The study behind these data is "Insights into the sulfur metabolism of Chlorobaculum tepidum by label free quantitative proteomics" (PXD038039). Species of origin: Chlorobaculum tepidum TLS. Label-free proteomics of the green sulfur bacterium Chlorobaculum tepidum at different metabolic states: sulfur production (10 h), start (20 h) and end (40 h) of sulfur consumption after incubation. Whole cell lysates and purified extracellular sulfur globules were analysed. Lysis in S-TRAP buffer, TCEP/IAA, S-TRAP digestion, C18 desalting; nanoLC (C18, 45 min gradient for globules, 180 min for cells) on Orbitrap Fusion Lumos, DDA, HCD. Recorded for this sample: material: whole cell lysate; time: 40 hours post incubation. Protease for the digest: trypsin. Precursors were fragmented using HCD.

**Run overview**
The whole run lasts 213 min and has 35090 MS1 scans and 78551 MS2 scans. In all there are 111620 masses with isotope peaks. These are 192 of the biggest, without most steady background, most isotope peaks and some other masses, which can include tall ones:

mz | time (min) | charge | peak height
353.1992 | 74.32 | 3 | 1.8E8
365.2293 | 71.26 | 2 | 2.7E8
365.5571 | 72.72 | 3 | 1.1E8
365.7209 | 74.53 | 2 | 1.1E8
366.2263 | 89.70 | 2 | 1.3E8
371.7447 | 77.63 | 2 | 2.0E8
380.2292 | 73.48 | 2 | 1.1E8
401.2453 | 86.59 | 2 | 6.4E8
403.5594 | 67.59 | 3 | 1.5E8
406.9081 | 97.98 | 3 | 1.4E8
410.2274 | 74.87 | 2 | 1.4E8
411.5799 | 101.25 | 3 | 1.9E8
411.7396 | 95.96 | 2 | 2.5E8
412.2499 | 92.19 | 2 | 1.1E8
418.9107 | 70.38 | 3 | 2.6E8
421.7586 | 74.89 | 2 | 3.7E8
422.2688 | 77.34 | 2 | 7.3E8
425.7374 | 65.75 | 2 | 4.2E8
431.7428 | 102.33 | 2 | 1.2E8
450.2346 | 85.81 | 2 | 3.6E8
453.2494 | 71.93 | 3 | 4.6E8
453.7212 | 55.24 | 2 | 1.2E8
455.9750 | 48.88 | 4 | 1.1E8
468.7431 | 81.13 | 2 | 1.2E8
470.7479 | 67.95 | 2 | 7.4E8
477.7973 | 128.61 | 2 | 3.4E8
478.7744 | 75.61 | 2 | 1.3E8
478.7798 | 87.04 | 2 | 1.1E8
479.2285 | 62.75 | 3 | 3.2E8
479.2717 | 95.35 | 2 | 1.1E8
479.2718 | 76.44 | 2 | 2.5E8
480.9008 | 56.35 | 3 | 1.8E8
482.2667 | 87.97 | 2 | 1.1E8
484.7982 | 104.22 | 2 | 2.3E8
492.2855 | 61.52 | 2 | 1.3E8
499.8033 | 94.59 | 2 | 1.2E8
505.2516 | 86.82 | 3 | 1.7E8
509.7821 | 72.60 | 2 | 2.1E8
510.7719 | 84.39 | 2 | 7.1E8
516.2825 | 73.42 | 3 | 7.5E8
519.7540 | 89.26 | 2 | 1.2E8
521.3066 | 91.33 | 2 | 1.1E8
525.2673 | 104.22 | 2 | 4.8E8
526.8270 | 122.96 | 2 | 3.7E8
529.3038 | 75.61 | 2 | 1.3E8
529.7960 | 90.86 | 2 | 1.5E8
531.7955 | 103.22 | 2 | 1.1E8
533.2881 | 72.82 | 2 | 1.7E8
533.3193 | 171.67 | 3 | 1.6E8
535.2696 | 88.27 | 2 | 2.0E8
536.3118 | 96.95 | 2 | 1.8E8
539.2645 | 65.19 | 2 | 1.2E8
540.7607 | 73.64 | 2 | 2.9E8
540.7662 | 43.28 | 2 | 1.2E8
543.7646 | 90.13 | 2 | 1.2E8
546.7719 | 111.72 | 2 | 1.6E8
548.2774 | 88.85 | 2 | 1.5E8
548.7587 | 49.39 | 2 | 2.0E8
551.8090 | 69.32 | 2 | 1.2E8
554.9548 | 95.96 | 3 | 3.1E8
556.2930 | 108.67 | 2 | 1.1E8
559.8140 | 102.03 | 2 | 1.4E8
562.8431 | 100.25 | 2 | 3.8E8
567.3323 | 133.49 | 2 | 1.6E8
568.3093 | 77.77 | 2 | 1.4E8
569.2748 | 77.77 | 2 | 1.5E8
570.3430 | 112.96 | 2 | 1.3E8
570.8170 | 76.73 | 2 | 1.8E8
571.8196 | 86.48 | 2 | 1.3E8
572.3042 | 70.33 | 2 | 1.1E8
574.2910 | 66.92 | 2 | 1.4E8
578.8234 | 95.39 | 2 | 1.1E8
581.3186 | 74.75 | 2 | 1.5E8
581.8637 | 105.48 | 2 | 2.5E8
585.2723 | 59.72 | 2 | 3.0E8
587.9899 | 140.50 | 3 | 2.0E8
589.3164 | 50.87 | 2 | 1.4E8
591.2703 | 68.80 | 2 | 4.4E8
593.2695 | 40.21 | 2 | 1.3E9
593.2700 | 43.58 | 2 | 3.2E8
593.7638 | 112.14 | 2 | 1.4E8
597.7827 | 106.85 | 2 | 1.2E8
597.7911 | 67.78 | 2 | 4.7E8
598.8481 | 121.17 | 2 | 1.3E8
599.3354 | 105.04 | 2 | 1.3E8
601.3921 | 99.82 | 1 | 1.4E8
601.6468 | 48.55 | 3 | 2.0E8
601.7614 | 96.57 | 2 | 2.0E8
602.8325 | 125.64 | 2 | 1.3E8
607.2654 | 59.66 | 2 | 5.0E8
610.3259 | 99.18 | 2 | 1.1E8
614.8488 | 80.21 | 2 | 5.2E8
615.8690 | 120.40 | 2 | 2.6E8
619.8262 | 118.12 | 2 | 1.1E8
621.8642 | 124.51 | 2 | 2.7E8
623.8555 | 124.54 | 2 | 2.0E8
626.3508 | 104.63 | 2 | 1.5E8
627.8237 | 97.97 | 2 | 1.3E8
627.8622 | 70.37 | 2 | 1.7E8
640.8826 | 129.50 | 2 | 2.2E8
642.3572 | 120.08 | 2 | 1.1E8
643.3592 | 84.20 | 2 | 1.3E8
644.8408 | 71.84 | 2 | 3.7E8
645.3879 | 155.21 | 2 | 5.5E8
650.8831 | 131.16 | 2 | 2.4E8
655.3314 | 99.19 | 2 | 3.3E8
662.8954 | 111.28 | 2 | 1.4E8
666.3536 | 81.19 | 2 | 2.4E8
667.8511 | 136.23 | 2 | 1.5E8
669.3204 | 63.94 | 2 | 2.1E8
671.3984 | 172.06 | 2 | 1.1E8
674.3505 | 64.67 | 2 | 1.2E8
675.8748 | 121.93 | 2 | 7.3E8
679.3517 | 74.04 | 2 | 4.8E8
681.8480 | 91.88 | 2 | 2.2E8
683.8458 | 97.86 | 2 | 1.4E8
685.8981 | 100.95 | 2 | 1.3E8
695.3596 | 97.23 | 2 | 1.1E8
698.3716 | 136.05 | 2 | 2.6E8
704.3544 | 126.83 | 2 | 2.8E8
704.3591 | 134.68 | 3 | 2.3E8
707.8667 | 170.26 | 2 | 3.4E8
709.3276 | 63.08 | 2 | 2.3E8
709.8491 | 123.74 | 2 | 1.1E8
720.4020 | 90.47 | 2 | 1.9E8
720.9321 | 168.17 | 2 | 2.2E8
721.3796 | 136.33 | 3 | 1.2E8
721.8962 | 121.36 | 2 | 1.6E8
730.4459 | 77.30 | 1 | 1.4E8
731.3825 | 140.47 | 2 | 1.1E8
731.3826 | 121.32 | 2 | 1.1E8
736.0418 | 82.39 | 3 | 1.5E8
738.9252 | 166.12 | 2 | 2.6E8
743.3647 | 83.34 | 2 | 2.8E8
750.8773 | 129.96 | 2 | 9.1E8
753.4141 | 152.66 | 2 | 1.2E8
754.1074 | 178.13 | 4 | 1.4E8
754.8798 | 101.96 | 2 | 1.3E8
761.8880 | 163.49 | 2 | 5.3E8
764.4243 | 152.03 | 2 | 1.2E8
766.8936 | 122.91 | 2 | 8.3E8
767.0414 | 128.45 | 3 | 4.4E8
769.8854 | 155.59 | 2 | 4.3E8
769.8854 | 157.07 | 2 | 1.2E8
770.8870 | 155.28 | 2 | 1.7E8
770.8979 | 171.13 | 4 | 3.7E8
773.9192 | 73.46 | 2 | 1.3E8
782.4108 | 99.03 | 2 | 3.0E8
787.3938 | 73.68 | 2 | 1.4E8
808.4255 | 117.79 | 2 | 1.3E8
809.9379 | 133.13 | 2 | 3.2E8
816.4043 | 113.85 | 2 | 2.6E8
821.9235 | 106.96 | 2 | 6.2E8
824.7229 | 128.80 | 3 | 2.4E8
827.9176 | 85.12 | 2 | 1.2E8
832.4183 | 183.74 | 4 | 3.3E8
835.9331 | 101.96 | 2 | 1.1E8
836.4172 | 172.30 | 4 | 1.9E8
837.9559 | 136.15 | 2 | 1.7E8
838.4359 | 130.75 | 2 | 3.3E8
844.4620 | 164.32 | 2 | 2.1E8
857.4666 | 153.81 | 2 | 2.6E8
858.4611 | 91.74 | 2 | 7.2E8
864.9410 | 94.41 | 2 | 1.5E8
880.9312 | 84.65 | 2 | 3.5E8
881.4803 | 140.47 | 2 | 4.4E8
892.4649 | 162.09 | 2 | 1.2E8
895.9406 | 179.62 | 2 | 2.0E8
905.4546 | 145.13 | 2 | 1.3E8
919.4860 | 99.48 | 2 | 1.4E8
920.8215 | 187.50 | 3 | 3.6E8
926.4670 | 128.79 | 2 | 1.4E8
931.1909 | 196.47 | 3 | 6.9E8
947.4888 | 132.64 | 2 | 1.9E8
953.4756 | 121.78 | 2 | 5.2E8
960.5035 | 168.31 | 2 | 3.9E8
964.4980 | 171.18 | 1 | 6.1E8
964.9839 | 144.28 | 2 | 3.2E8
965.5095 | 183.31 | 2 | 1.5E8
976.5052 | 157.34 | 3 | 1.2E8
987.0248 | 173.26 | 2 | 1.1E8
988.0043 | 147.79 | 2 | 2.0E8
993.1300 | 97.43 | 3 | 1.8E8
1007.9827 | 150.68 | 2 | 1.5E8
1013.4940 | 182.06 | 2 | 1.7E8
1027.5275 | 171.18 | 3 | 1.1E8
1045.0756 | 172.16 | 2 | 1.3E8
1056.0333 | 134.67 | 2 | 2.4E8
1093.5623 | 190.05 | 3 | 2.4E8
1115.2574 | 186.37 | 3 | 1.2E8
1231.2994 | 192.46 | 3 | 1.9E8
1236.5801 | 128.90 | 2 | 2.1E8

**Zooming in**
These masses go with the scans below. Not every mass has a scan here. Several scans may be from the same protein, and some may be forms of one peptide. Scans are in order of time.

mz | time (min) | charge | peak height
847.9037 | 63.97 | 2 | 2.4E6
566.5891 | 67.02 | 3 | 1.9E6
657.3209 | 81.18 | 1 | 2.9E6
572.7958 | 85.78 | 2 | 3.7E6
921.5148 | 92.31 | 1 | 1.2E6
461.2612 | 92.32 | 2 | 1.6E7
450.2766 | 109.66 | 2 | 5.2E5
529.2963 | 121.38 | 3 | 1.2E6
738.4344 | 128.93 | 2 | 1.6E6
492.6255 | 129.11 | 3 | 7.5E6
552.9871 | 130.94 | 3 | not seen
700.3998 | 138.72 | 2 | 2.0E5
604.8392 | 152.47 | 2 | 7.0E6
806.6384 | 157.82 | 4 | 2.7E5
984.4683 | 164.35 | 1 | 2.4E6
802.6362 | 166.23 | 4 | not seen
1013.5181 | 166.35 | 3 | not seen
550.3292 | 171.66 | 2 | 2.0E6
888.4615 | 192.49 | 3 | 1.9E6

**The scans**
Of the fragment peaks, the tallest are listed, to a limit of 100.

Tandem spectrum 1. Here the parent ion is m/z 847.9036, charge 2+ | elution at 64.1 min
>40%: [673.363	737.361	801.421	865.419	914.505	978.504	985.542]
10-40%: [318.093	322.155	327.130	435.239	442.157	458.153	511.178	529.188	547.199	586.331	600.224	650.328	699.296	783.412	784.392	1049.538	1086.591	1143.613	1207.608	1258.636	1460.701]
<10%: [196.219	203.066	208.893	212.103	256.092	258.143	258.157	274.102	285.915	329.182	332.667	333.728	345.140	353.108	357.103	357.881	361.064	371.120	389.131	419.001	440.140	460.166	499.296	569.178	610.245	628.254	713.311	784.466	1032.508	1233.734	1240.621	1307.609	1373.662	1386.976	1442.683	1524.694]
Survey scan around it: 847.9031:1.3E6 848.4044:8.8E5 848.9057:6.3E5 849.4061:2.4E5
Explained peaks:
mz,ion
322.155,y2
435.239,y3
650.328,y5
737.361,y6
865.419,y7
978.504,y8
1049.538,y9
1207.608,y11
1524.694,y14
258.143,b3
1373.662,b14
258.157,y2-CH4SO
499.296,y4-CH4SO
586.331,y5-CH4SO
673.363,y6-CH4SO
801.421,y7-CH4SO
914.505,y8-CH4SO
985.542,y9-CH4SO
1032.508,y9-NH3
1086.591,y10-CH4SO
1143.613,y11-CH4SO
1258.636,y12-CH4SO
1460.701,y14-CH4SO
628.254,b7-H2O
699.296,b8-H2O
256.092,internal DGT-H2O
274.102,internal DGT
318.093,internal SDD
329.182,internal IQS
345.140,internal DGTA
389.131,internal DDGT
First choice: AVSDDGTAIQSSQIM[Oxidation]R
Assignment confidence: 99%

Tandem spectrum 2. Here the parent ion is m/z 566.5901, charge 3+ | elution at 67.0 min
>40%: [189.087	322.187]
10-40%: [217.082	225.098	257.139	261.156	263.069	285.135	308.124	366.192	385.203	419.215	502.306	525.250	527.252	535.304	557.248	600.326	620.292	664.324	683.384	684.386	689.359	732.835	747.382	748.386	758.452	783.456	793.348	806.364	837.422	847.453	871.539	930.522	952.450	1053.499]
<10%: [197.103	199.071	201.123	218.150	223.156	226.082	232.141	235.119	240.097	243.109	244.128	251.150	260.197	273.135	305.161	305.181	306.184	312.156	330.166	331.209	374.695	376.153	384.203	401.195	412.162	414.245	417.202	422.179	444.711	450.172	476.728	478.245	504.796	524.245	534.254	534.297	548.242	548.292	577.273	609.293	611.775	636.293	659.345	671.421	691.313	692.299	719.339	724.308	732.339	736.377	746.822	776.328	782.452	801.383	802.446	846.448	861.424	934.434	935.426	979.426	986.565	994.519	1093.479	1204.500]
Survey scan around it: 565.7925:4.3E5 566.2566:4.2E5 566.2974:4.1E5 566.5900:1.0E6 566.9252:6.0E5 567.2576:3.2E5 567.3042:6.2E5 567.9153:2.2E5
Explained peaks:
mz,ion
261.156,y2
736.377,y6
837.422,y7
419.215,y7^2
952.450,y8
476.728,y8^2
1053.499,y9
527.252,y9^2
620.292,y10^2
217.082,b2
776.328,b13^2
244.128,y2-NH3
934.434,y8-H2O
935.426,y8-NH3
611.775,y10-NH3^2
732.339,y12-H2O^2
732.835,y12-NH3^2
199.071,b2-H2O
189.087,a2
First choice: SEQNWTDTGRFDNK
Assignment confidence: 99%
Likely also present: HFVPATGM[Oxidation]VR (2+, m/z 565.79): b2 285.135, b3 384.203, y4 478.245, y7 747.382, y8 846.448

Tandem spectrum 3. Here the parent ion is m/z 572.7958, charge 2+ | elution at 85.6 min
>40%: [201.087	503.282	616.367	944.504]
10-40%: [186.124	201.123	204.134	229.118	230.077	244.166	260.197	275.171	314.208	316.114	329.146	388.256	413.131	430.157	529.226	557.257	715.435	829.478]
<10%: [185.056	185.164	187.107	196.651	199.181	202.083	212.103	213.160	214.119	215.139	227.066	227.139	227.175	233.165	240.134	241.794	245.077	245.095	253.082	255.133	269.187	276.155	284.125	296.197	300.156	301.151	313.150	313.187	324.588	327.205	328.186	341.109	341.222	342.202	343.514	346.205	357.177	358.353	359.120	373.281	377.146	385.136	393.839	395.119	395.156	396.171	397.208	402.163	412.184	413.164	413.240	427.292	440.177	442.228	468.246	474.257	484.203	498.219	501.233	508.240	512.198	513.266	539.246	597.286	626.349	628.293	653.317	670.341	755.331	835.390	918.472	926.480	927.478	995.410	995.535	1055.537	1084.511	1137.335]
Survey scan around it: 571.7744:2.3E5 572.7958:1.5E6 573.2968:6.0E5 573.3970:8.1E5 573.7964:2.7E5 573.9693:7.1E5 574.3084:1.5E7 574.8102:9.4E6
Explained peaks:
mz,ion
204.134,y2
275.171,y3
388.256,y4
503.282,y5
616.367,y6
715.435,y7
829.478,y8
944.504,y9
201.087,b2
316.114,b3
430.157,b4
529.226,b5
186.124,y2-H2O
187.107,y2-NH3
927.478,y9-NH3
1055.537,y10-H2O
413.131,b4-NH3
512.198,b5-NH3
402.163,a4
501.233,a5
185.164,internal VI-CO
201.123,internal ID-CO
202.083,internal DN-CO
213.160,internal VI
214.119,internal NV
227.066,internal ED-H2O
229.118,internal ID
230.077,internal DN
245.077,internal ED
300.156,internal DLA
327.205,internal NVI
328.186,internal VID
329.146,internal DNV
341.109,internal EDN-H2O
342.202,internal IDL
357.177,internal DLAG
359.120,internal EDN
413.240,internal IDLA
442.228,internal DNVI
First choice: AEDNVIDLAGK
Assignment confidence: 99%

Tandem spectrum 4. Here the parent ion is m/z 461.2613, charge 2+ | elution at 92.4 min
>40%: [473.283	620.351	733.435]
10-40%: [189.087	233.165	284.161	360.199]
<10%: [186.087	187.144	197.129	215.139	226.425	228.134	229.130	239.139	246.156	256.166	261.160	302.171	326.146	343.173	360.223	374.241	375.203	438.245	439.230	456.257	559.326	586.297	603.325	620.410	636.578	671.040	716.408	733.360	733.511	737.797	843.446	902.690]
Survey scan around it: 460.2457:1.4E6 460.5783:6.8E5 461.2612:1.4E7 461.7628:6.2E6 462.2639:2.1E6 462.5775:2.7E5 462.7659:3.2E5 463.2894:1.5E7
Explained peaks:
mz,ion
246.156,y2
360.199,y3
473.283,y4
620.351,y5
733.435,y6
189.087,b2
302.171,b3
229.130,y2-NH3
343.173,y3-NH3
456.257,y4-NH3
603.325,y5-NH3
716.408,y6-NH3
284.161,b3-H2O
186.087,internal NA
187.144,internal TL-CO
197.129,internal TL-H2O
215.139,internal TL
228.134,internal LN
233.165,internal LF-CO
261.160,internal LF
374.241,internal LFL
375.203,internal FLN
First choice: STLFLNAR
Assignment confidence: 99%

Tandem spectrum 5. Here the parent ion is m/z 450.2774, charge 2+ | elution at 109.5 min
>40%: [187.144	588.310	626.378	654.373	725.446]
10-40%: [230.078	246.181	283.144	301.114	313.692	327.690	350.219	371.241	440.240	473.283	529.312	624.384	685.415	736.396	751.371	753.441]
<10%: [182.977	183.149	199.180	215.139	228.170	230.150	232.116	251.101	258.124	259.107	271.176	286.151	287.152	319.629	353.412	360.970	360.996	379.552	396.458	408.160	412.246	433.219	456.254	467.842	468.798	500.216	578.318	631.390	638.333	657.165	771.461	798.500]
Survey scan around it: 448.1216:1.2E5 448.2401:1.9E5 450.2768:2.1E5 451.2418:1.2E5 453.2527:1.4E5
Explained peaks:
mz,ion
246.181,y2
529.312,y4
685.415,y5
798.500,y6
215.139,b2
371.241,b3
654.373,b5
327.690,b5^2
753.441,b6
228.170,y2-H2O
187.144,a2
626.378,a5
725.446,a6
440.240,internal RPW
First choice: TIRPWVK
Assignment confidence: 95%

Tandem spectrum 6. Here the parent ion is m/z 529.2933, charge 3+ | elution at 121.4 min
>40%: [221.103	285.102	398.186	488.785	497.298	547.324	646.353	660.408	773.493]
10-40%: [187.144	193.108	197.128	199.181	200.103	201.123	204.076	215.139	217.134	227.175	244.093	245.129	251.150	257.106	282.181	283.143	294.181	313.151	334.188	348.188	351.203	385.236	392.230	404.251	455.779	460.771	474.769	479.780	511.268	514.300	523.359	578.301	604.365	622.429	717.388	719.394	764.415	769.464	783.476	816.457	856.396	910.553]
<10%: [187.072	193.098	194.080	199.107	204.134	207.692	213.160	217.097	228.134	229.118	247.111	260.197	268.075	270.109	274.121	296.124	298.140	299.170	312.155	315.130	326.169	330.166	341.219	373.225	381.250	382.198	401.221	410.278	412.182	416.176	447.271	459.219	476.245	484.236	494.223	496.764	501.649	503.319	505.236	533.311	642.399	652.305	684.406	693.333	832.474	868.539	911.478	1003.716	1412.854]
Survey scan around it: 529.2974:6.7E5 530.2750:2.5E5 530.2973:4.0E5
Explained peaks:
mz,ion
260.197,y2
404.251,y4
503.319,y5
604.365,y6
719.394,y7
832.474,y8
227.175,b2
341.219,b3
199.181,a2
First choice: LLNPAENLDTVGSIK as its M+2 isotope
Assignment confidence: 90%

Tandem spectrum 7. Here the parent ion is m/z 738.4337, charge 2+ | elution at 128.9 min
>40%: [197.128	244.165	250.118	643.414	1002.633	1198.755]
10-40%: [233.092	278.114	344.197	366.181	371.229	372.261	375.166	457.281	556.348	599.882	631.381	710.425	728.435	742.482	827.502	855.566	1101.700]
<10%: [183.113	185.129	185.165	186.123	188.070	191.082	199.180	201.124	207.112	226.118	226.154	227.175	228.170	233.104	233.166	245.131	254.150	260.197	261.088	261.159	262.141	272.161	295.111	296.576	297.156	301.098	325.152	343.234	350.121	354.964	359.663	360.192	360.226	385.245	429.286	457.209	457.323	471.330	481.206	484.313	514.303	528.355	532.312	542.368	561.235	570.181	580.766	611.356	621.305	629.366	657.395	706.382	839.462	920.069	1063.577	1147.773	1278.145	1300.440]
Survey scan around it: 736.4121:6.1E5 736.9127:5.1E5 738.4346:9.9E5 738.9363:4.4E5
Explained peaks:
mz,ion
244.165,y2
372.261,y3
471.330,y4
542.368,y5
643.414,y6
742.482,y7
855.566,y8
1002.633,y9
1101.700,y10
1198.755,y11
599.882,y11^2
278.114,b2
375.166,b3
621.305,b5
226.154,y2-H2O
261.088,b2-NH3
457.209,b4-NH3
250.118,a2
183.113,internal VT-H2O
197.128,internal PV
201.124,internal VT
228.170,internal VK
233.166,internal FL-CO
254.150,internal VTA-H2O
261.159,internal FL
272.161,internal VTA
344.197,internal PVF
360.192,internal YPV
360.226,internal VFL
371.229,internal VTAV
385.245,internal LVTA
457.281,internal PVFL
556.348,internal PVFLV
657.395,internal PVFLVT
First choice: NYPVFLVTAVKPK
Assignment confidence: 99%

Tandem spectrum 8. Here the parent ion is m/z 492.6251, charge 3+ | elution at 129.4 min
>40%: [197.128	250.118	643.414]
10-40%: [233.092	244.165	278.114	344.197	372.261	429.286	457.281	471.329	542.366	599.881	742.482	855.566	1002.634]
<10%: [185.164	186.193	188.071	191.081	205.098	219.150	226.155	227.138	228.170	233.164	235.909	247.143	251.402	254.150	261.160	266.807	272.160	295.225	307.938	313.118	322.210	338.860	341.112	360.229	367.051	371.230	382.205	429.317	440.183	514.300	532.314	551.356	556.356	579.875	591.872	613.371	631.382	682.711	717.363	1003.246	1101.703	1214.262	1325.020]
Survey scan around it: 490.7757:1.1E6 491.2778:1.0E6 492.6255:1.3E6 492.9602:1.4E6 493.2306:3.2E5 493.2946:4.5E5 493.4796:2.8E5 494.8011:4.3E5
Same neutral mass as scan 7, at another charge. Recurring here: scan 7's y4, y5, y6, y7, y8, y9, y10 and y11^2.
Explained peaks:
mz,ion
244.165,y2
372.261,y3
471.329,y4
542.366,y5
643.414,y6
322.210,y6^2
742.482,y7
855.566,y8
1002.634,y9
1101.703,y10
551.356,y10^2
599.881,y11^2
278.114,b2
226.155,y2-H2O
227.138,y2-NH3
717.363,b6-NH3
250.118,a2
197.128,internal PV
219.150,internal VF-CO
228.170,internal VK
233.164,internal FL-CO
247.143,internal VF
254.150,internal VTA-H2O
261.160,internal FL
272.160,internal VTA
344.197,internal PVF
360.229,internal VFL
371.230,internal VTAV
457.281,internal PVFL
First choice: NYPVFLVTAVKPK
Assignment confidence: 99%

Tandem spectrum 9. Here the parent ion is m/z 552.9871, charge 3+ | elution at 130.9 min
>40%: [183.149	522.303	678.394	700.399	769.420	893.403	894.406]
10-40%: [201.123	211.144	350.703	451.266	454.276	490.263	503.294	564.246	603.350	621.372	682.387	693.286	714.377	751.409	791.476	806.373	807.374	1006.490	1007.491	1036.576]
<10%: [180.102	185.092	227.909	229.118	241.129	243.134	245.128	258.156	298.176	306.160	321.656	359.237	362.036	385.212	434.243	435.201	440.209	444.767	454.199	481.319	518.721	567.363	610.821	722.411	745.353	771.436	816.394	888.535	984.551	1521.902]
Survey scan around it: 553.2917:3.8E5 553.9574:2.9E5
Explained peaks:
mz,ion
451.266,y3
522.303,y4
621.372,y5
678.394,y6
791.476,y7
888.535,y8
444.767,y8^2
700.399,y13^2
258.156,b2
454.276,b4
567.363,b5
682.387,b6
769.420,b7
385.212,b7^2
1036.576,b10
434.243,y3-NH3
241.129,b2-NH3
751.409,b7-H2O
183.149,internal PL-CO
185.092,internal SP
201.123,internal ID-CO
211.144,internal PL
229.118,internal ID
298.176,internal SPL
First choice: TRPVIDSPLGVAYIR
Assignment confidence: 99%

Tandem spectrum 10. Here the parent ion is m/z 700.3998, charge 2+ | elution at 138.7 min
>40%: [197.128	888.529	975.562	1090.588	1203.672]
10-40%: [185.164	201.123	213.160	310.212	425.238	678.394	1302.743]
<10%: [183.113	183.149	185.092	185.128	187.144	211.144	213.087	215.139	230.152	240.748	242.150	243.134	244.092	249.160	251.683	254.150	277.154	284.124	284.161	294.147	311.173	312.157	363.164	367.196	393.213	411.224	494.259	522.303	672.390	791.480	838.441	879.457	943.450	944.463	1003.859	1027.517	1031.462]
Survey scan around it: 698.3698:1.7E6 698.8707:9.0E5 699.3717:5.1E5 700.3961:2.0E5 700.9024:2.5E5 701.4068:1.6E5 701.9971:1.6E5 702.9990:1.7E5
Against scan 9, this peptide measures about 257.15 Da lighter. Recurring here: that scan's y4, y6, y7 and y8. Moved by the same mass: that scan's b4 to 197.128 (b2 here), b5 to 310.212 (b3 here), b6 to 425.238 (b4 here).
Explained peaks:
mz,ion
522.303,y4
678.394,y6
791.480,y7
888.529,y8
975.562,y9
1090.588,y10
1203.672,y11
1302.743,y12
197.128,b2
310.212,b3
425.238,b4
494.259,b5-H2O
183.149,internal PL-CO
185.092,internal SP
185.164,internal VI-CO
211.144,internal PL
213.160,internal VI
249.160,internal YI-CO
277.154,internal YI
First choice: PVIDSPLGVAYIR
Assignment confidence: 99%

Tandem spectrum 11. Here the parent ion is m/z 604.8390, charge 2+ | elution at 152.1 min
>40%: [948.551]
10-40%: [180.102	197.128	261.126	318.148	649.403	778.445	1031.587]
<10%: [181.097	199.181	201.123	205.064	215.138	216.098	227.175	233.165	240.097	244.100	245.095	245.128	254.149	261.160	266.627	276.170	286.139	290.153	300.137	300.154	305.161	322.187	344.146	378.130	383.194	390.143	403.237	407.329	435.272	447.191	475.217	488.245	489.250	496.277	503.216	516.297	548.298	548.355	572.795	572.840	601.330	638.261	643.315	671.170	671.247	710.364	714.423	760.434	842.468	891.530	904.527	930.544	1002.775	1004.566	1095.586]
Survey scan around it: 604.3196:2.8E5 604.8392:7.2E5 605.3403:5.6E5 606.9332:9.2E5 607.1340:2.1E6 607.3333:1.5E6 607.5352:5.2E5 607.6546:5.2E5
Explained peaks:
mz,ion
322.187,y2
435.272,y3
548.355,y4
649.403,y5
778.445,y6
891.530,y7
948.551,y8
1095.586,y9
548.298,y9^2
261.126,b2
318.148,b3
305.161,y2-NH3
760.434,y6-H2O
930.544,y8-H2O
1031.587,y9-CH4SO
516.297,y9-CH4SO^2
197.128,b2-CH4SO
254.149,b3-CH4SO
300.137,b3-H2O
496.277,b5-CH4SO
643.315,b6-H2O
290.153,a3
572.840,prec-CH4SO^2
199.181,internal IL-CO
205.064,internal M[Oxidation]G
215.138,internal TI
227.175,internal IL
233.165,internal LF-CO
261.160,internal LF
300.154,internal GLE
447.191,internal M[Oxidation]GLE
First choice: IM[Oxidation]GLETILFR
Assignment confidence: 99%

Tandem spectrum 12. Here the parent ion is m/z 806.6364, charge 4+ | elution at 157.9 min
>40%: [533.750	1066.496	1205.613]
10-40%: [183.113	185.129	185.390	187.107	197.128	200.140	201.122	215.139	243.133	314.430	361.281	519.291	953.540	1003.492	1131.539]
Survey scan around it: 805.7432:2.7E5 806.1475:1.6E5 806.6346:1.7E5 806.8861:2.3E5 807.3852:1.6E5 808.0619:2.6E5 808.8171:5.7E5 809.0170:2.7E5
Explained peaks:
mz,ion
1131.539,y10
243.133,b2
1066.496,b11
533.750,b11^2
215.139,a2
First choice: ELIGHM[Oxidation]SPGGALAIADLDAEDGLFHNDATEK
Assignment confidence: 60%
Other contenders: none of these (prob. 40%)

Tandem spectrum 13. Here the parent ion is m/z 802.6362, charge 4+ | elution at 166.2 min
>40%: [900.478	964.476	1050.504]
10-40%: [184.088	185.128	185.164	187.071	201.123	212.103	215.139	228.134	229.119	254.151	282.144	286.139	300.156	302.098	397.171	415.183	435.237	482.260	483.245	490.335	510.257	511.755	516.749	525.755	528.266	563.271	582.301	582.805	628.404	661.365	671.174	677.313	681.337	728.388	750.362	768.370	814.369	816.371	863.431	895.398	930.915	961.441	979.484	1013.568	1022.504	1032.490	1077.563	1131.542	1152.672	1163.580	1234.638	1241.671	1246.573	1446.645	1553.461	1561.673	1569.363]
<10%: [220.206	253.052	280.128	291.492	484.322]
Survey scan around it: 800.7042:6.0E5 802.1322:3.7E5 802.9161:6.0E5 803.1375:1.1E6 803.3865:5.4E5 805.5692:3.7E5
Explained peaks:
mz,ion
563.271,y5
677.313,y6
814.369,y7
961.441,y8
1131.542,y10
1246.573,y11
1446.645,y13
1561.673,y14
895.398,y16^2
930.915,y17^2
681.337,b6
768.370,b7
979.484,b10
1050.504,b11
525.755,b11^2
1163.580,b12
582.301,b12^2
1234.638,b13
750.362,b7-H2O
1032.490,b11-H2O
516.749,b11-H2O^2
215.139,a2
1022.504,a11
212.103,internal PGG
286.139,internal DGL
302.098,internal EDG
582.805,b12^2+i
First choice: ELIGHMSPGGALAIADLDAEDGLFHNDATEK
Assignment confidence: 99%
Likely also present: EGIDLLTAEDILM[Oxidation]R (2+, m/z 802.91): b2 187.071, b3 300.156, b4 415.183, y3 435.237, b5 528.266, y7 863.431, y8 964.476, y9 1077.563

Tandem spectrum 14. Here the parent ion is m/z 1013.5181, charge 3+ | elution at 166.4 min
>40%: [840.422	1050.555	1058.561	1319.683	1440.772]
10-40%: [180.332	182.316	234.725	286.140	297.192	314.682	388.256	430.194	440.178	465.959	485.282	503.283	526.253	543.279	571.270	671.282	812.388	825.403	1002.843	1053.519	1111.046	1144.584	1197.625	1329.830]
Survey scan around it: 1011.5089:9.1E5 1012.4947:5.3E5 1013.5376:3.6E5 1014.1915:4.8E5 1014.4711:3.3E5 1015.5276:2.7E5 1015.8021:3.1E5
Explained peaks:
mz,ion
388.256,y4
503.283,y5
1144.584,y11
1440.772,y14
286.140,b3
571.270,b6
440.178,b5-H2O
543.279,a6
297.192,internal PAK
First choice: IGDDGLIEAVATGGESIPAKAEDNVIDLAGK
Assignment confidence: 60%
Other contenders: none of these (prob. 40%)

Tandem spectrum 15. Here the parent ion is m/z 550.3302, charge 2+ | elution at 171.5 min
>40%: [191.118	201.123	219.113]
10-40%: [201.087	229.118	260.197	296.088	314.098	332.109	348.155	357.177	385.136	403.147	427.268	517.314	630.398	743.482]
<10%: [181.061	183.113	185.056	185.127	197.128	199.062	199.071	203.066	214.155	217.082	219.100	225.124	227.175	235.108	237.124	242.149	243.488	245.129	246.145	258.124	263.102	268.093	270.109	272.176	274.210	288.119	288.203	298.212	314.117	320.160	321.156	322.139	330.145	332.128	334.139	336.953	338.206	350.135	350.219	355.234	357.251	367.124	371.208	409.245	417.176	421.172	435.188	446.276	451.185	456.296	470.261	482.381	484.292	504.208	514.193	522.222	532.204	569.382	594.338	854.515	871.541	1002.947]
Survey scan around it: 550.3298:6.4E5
Explained peaks:
mz,ion
260.197,y2
446.276,y3
517.314,y4
630.398,y5
743.482,y6
871.541,y7
229.118,b2
357.177,b3
470.261,b4
854.515,y7-NH3
201.123,a2
298.212,internal LIA
355.234,internal LQL
371.208,internal IAW
484.292,internal LIAW
First choice: DLQLIAWLK
Assignment confidence: 99%

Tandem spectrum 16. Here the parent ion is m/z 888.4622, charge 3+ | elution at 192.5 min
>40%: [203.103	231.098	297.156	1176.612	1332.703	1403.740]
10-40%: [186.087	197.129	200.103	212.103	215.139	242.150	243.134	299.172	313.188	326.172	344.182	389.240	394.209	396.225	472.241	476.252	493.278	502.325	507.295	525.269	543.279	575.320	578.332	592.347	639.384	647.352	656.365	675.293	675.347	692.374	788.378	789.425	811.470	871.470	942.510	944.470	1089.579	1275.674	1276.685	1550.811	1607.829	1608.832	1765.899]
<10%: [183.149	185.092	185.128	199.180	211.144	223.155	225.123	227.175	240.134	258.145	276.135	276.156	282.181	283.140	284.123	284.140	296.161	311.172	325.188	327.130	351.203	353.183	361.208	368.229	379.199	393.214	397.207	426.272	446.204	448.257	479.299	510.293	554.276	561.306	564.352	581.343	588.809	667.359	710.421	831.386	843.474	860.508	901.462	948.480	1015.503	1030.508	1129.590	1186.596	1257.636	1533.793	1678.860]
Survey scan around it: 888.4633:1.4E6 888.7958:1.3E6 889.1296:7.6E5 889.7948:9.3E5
Explained peaks:
mz,ion
276.156,y2
389.240,y3
502.325,y4
639.384,y5
710.421,y6
811.470,y7
942.510,y8
1089.579,y9
1176.612,y10
588.809,y10^2
1275.674,y11
1332.703,y12
1403.740,y13
1550.811,y14
1607.829,y15
1678.860,y16
1765.899,y17
231.098,b2
344.182,b3
472.241,b4
543.279,b5
656.365,b6
258.145,y2-H2O
1533.793,y14-NH3
326.172,b3-H2O
525.269,b5-H2O
203.103,a2
276.135,internal AGF
313.188,internal LQA
426.272,internal LQAL
493.278,internal HIIE
1276.685,y11+i
1608.832,y15+i
First choice: TELQALLESAGFAGVSFMTAHIIEK
Assignment confidence: 99%

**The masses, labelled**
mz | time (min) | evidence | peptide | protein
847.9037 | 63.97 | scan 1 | AVSDDGTAIQSSQIM[Oxidation]R | pyrC
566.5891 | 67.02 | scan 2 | SEQNWTDTGRFDNK | Methyltransferase, putative (Q8KE04)
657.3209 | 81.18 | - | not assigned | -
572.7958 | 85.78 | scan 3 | AEDNVIDLAGK | pyrC
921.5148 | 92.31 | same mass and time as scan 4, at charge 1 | STLFLNAR | pyrC
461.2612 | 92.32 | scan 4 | STLFLNAR | pyrC
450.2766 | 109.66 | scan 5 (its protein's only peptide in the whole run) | TIRPWVK | Uncharacterized protein (Q8KF28) (rests on one peptide)
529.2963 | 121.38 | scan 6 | LLNPAENLDTVGSIK as its M+2 isotope | pyrC
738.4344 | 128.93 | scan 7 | NYPVFLVTAVKPK | Methyltransferase, putative (Q8KE04)
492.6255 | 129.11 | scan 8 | NYPVFLVTAVKPK | Methyltransferase, putative (Q8KE04)
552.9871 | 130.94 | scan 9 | TRPVIDSPLGVAYIR | pyrC
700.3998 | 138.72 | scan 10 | PVIDSPLGVAYIR | pyrC
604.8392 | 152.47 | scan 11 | IM[Oxidation]GLETILFR | pyrC
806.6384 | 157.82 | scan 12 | ELIGHM[Oxidation]SPGGALAIADLDAEDGLFHNDATEK (uncertain) | Methyltransferase, putative (Q8KE04), if the peptide is right
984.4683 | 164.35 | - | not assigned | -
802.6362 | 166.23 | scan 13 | ELIGHMSPGGALAIADLDAEDGLFHNDATEK | Methyltransferase, putative (Q8KE04)
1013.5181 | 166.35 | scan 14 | IGDDGLIEAVATGGESIPAKAEDNVIDLAGK (uncertain) | pyrC, if the peptide is right
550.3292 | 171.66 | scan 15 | DLQLIAWLK | pyrC
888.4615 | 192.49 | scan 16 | TELQALLESAGFAGVSFMTAHIIEK | Methyltransferase, putative (Q8KE04)

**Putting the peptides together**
- Scans 1, 3, 4, 6, 9, 10, 11 and 15: 8 peptides of Dihydroorotase (pyrC, Q8KDK5). These scans cover residues 2-24, 45-55, 100-114, 152-167, 221-229 and 377-386 of its 439 residues. Scan 14 may belong here too.
- Scans 2, 7, 8, 13 and 16: 4 peptides of Methyltransferase, putative (CT0890, Q8KE04). These scans cover residues 2-15, 135-165, 173-197 and 206-218 of its 219 residues. Scan 12 may belong here too.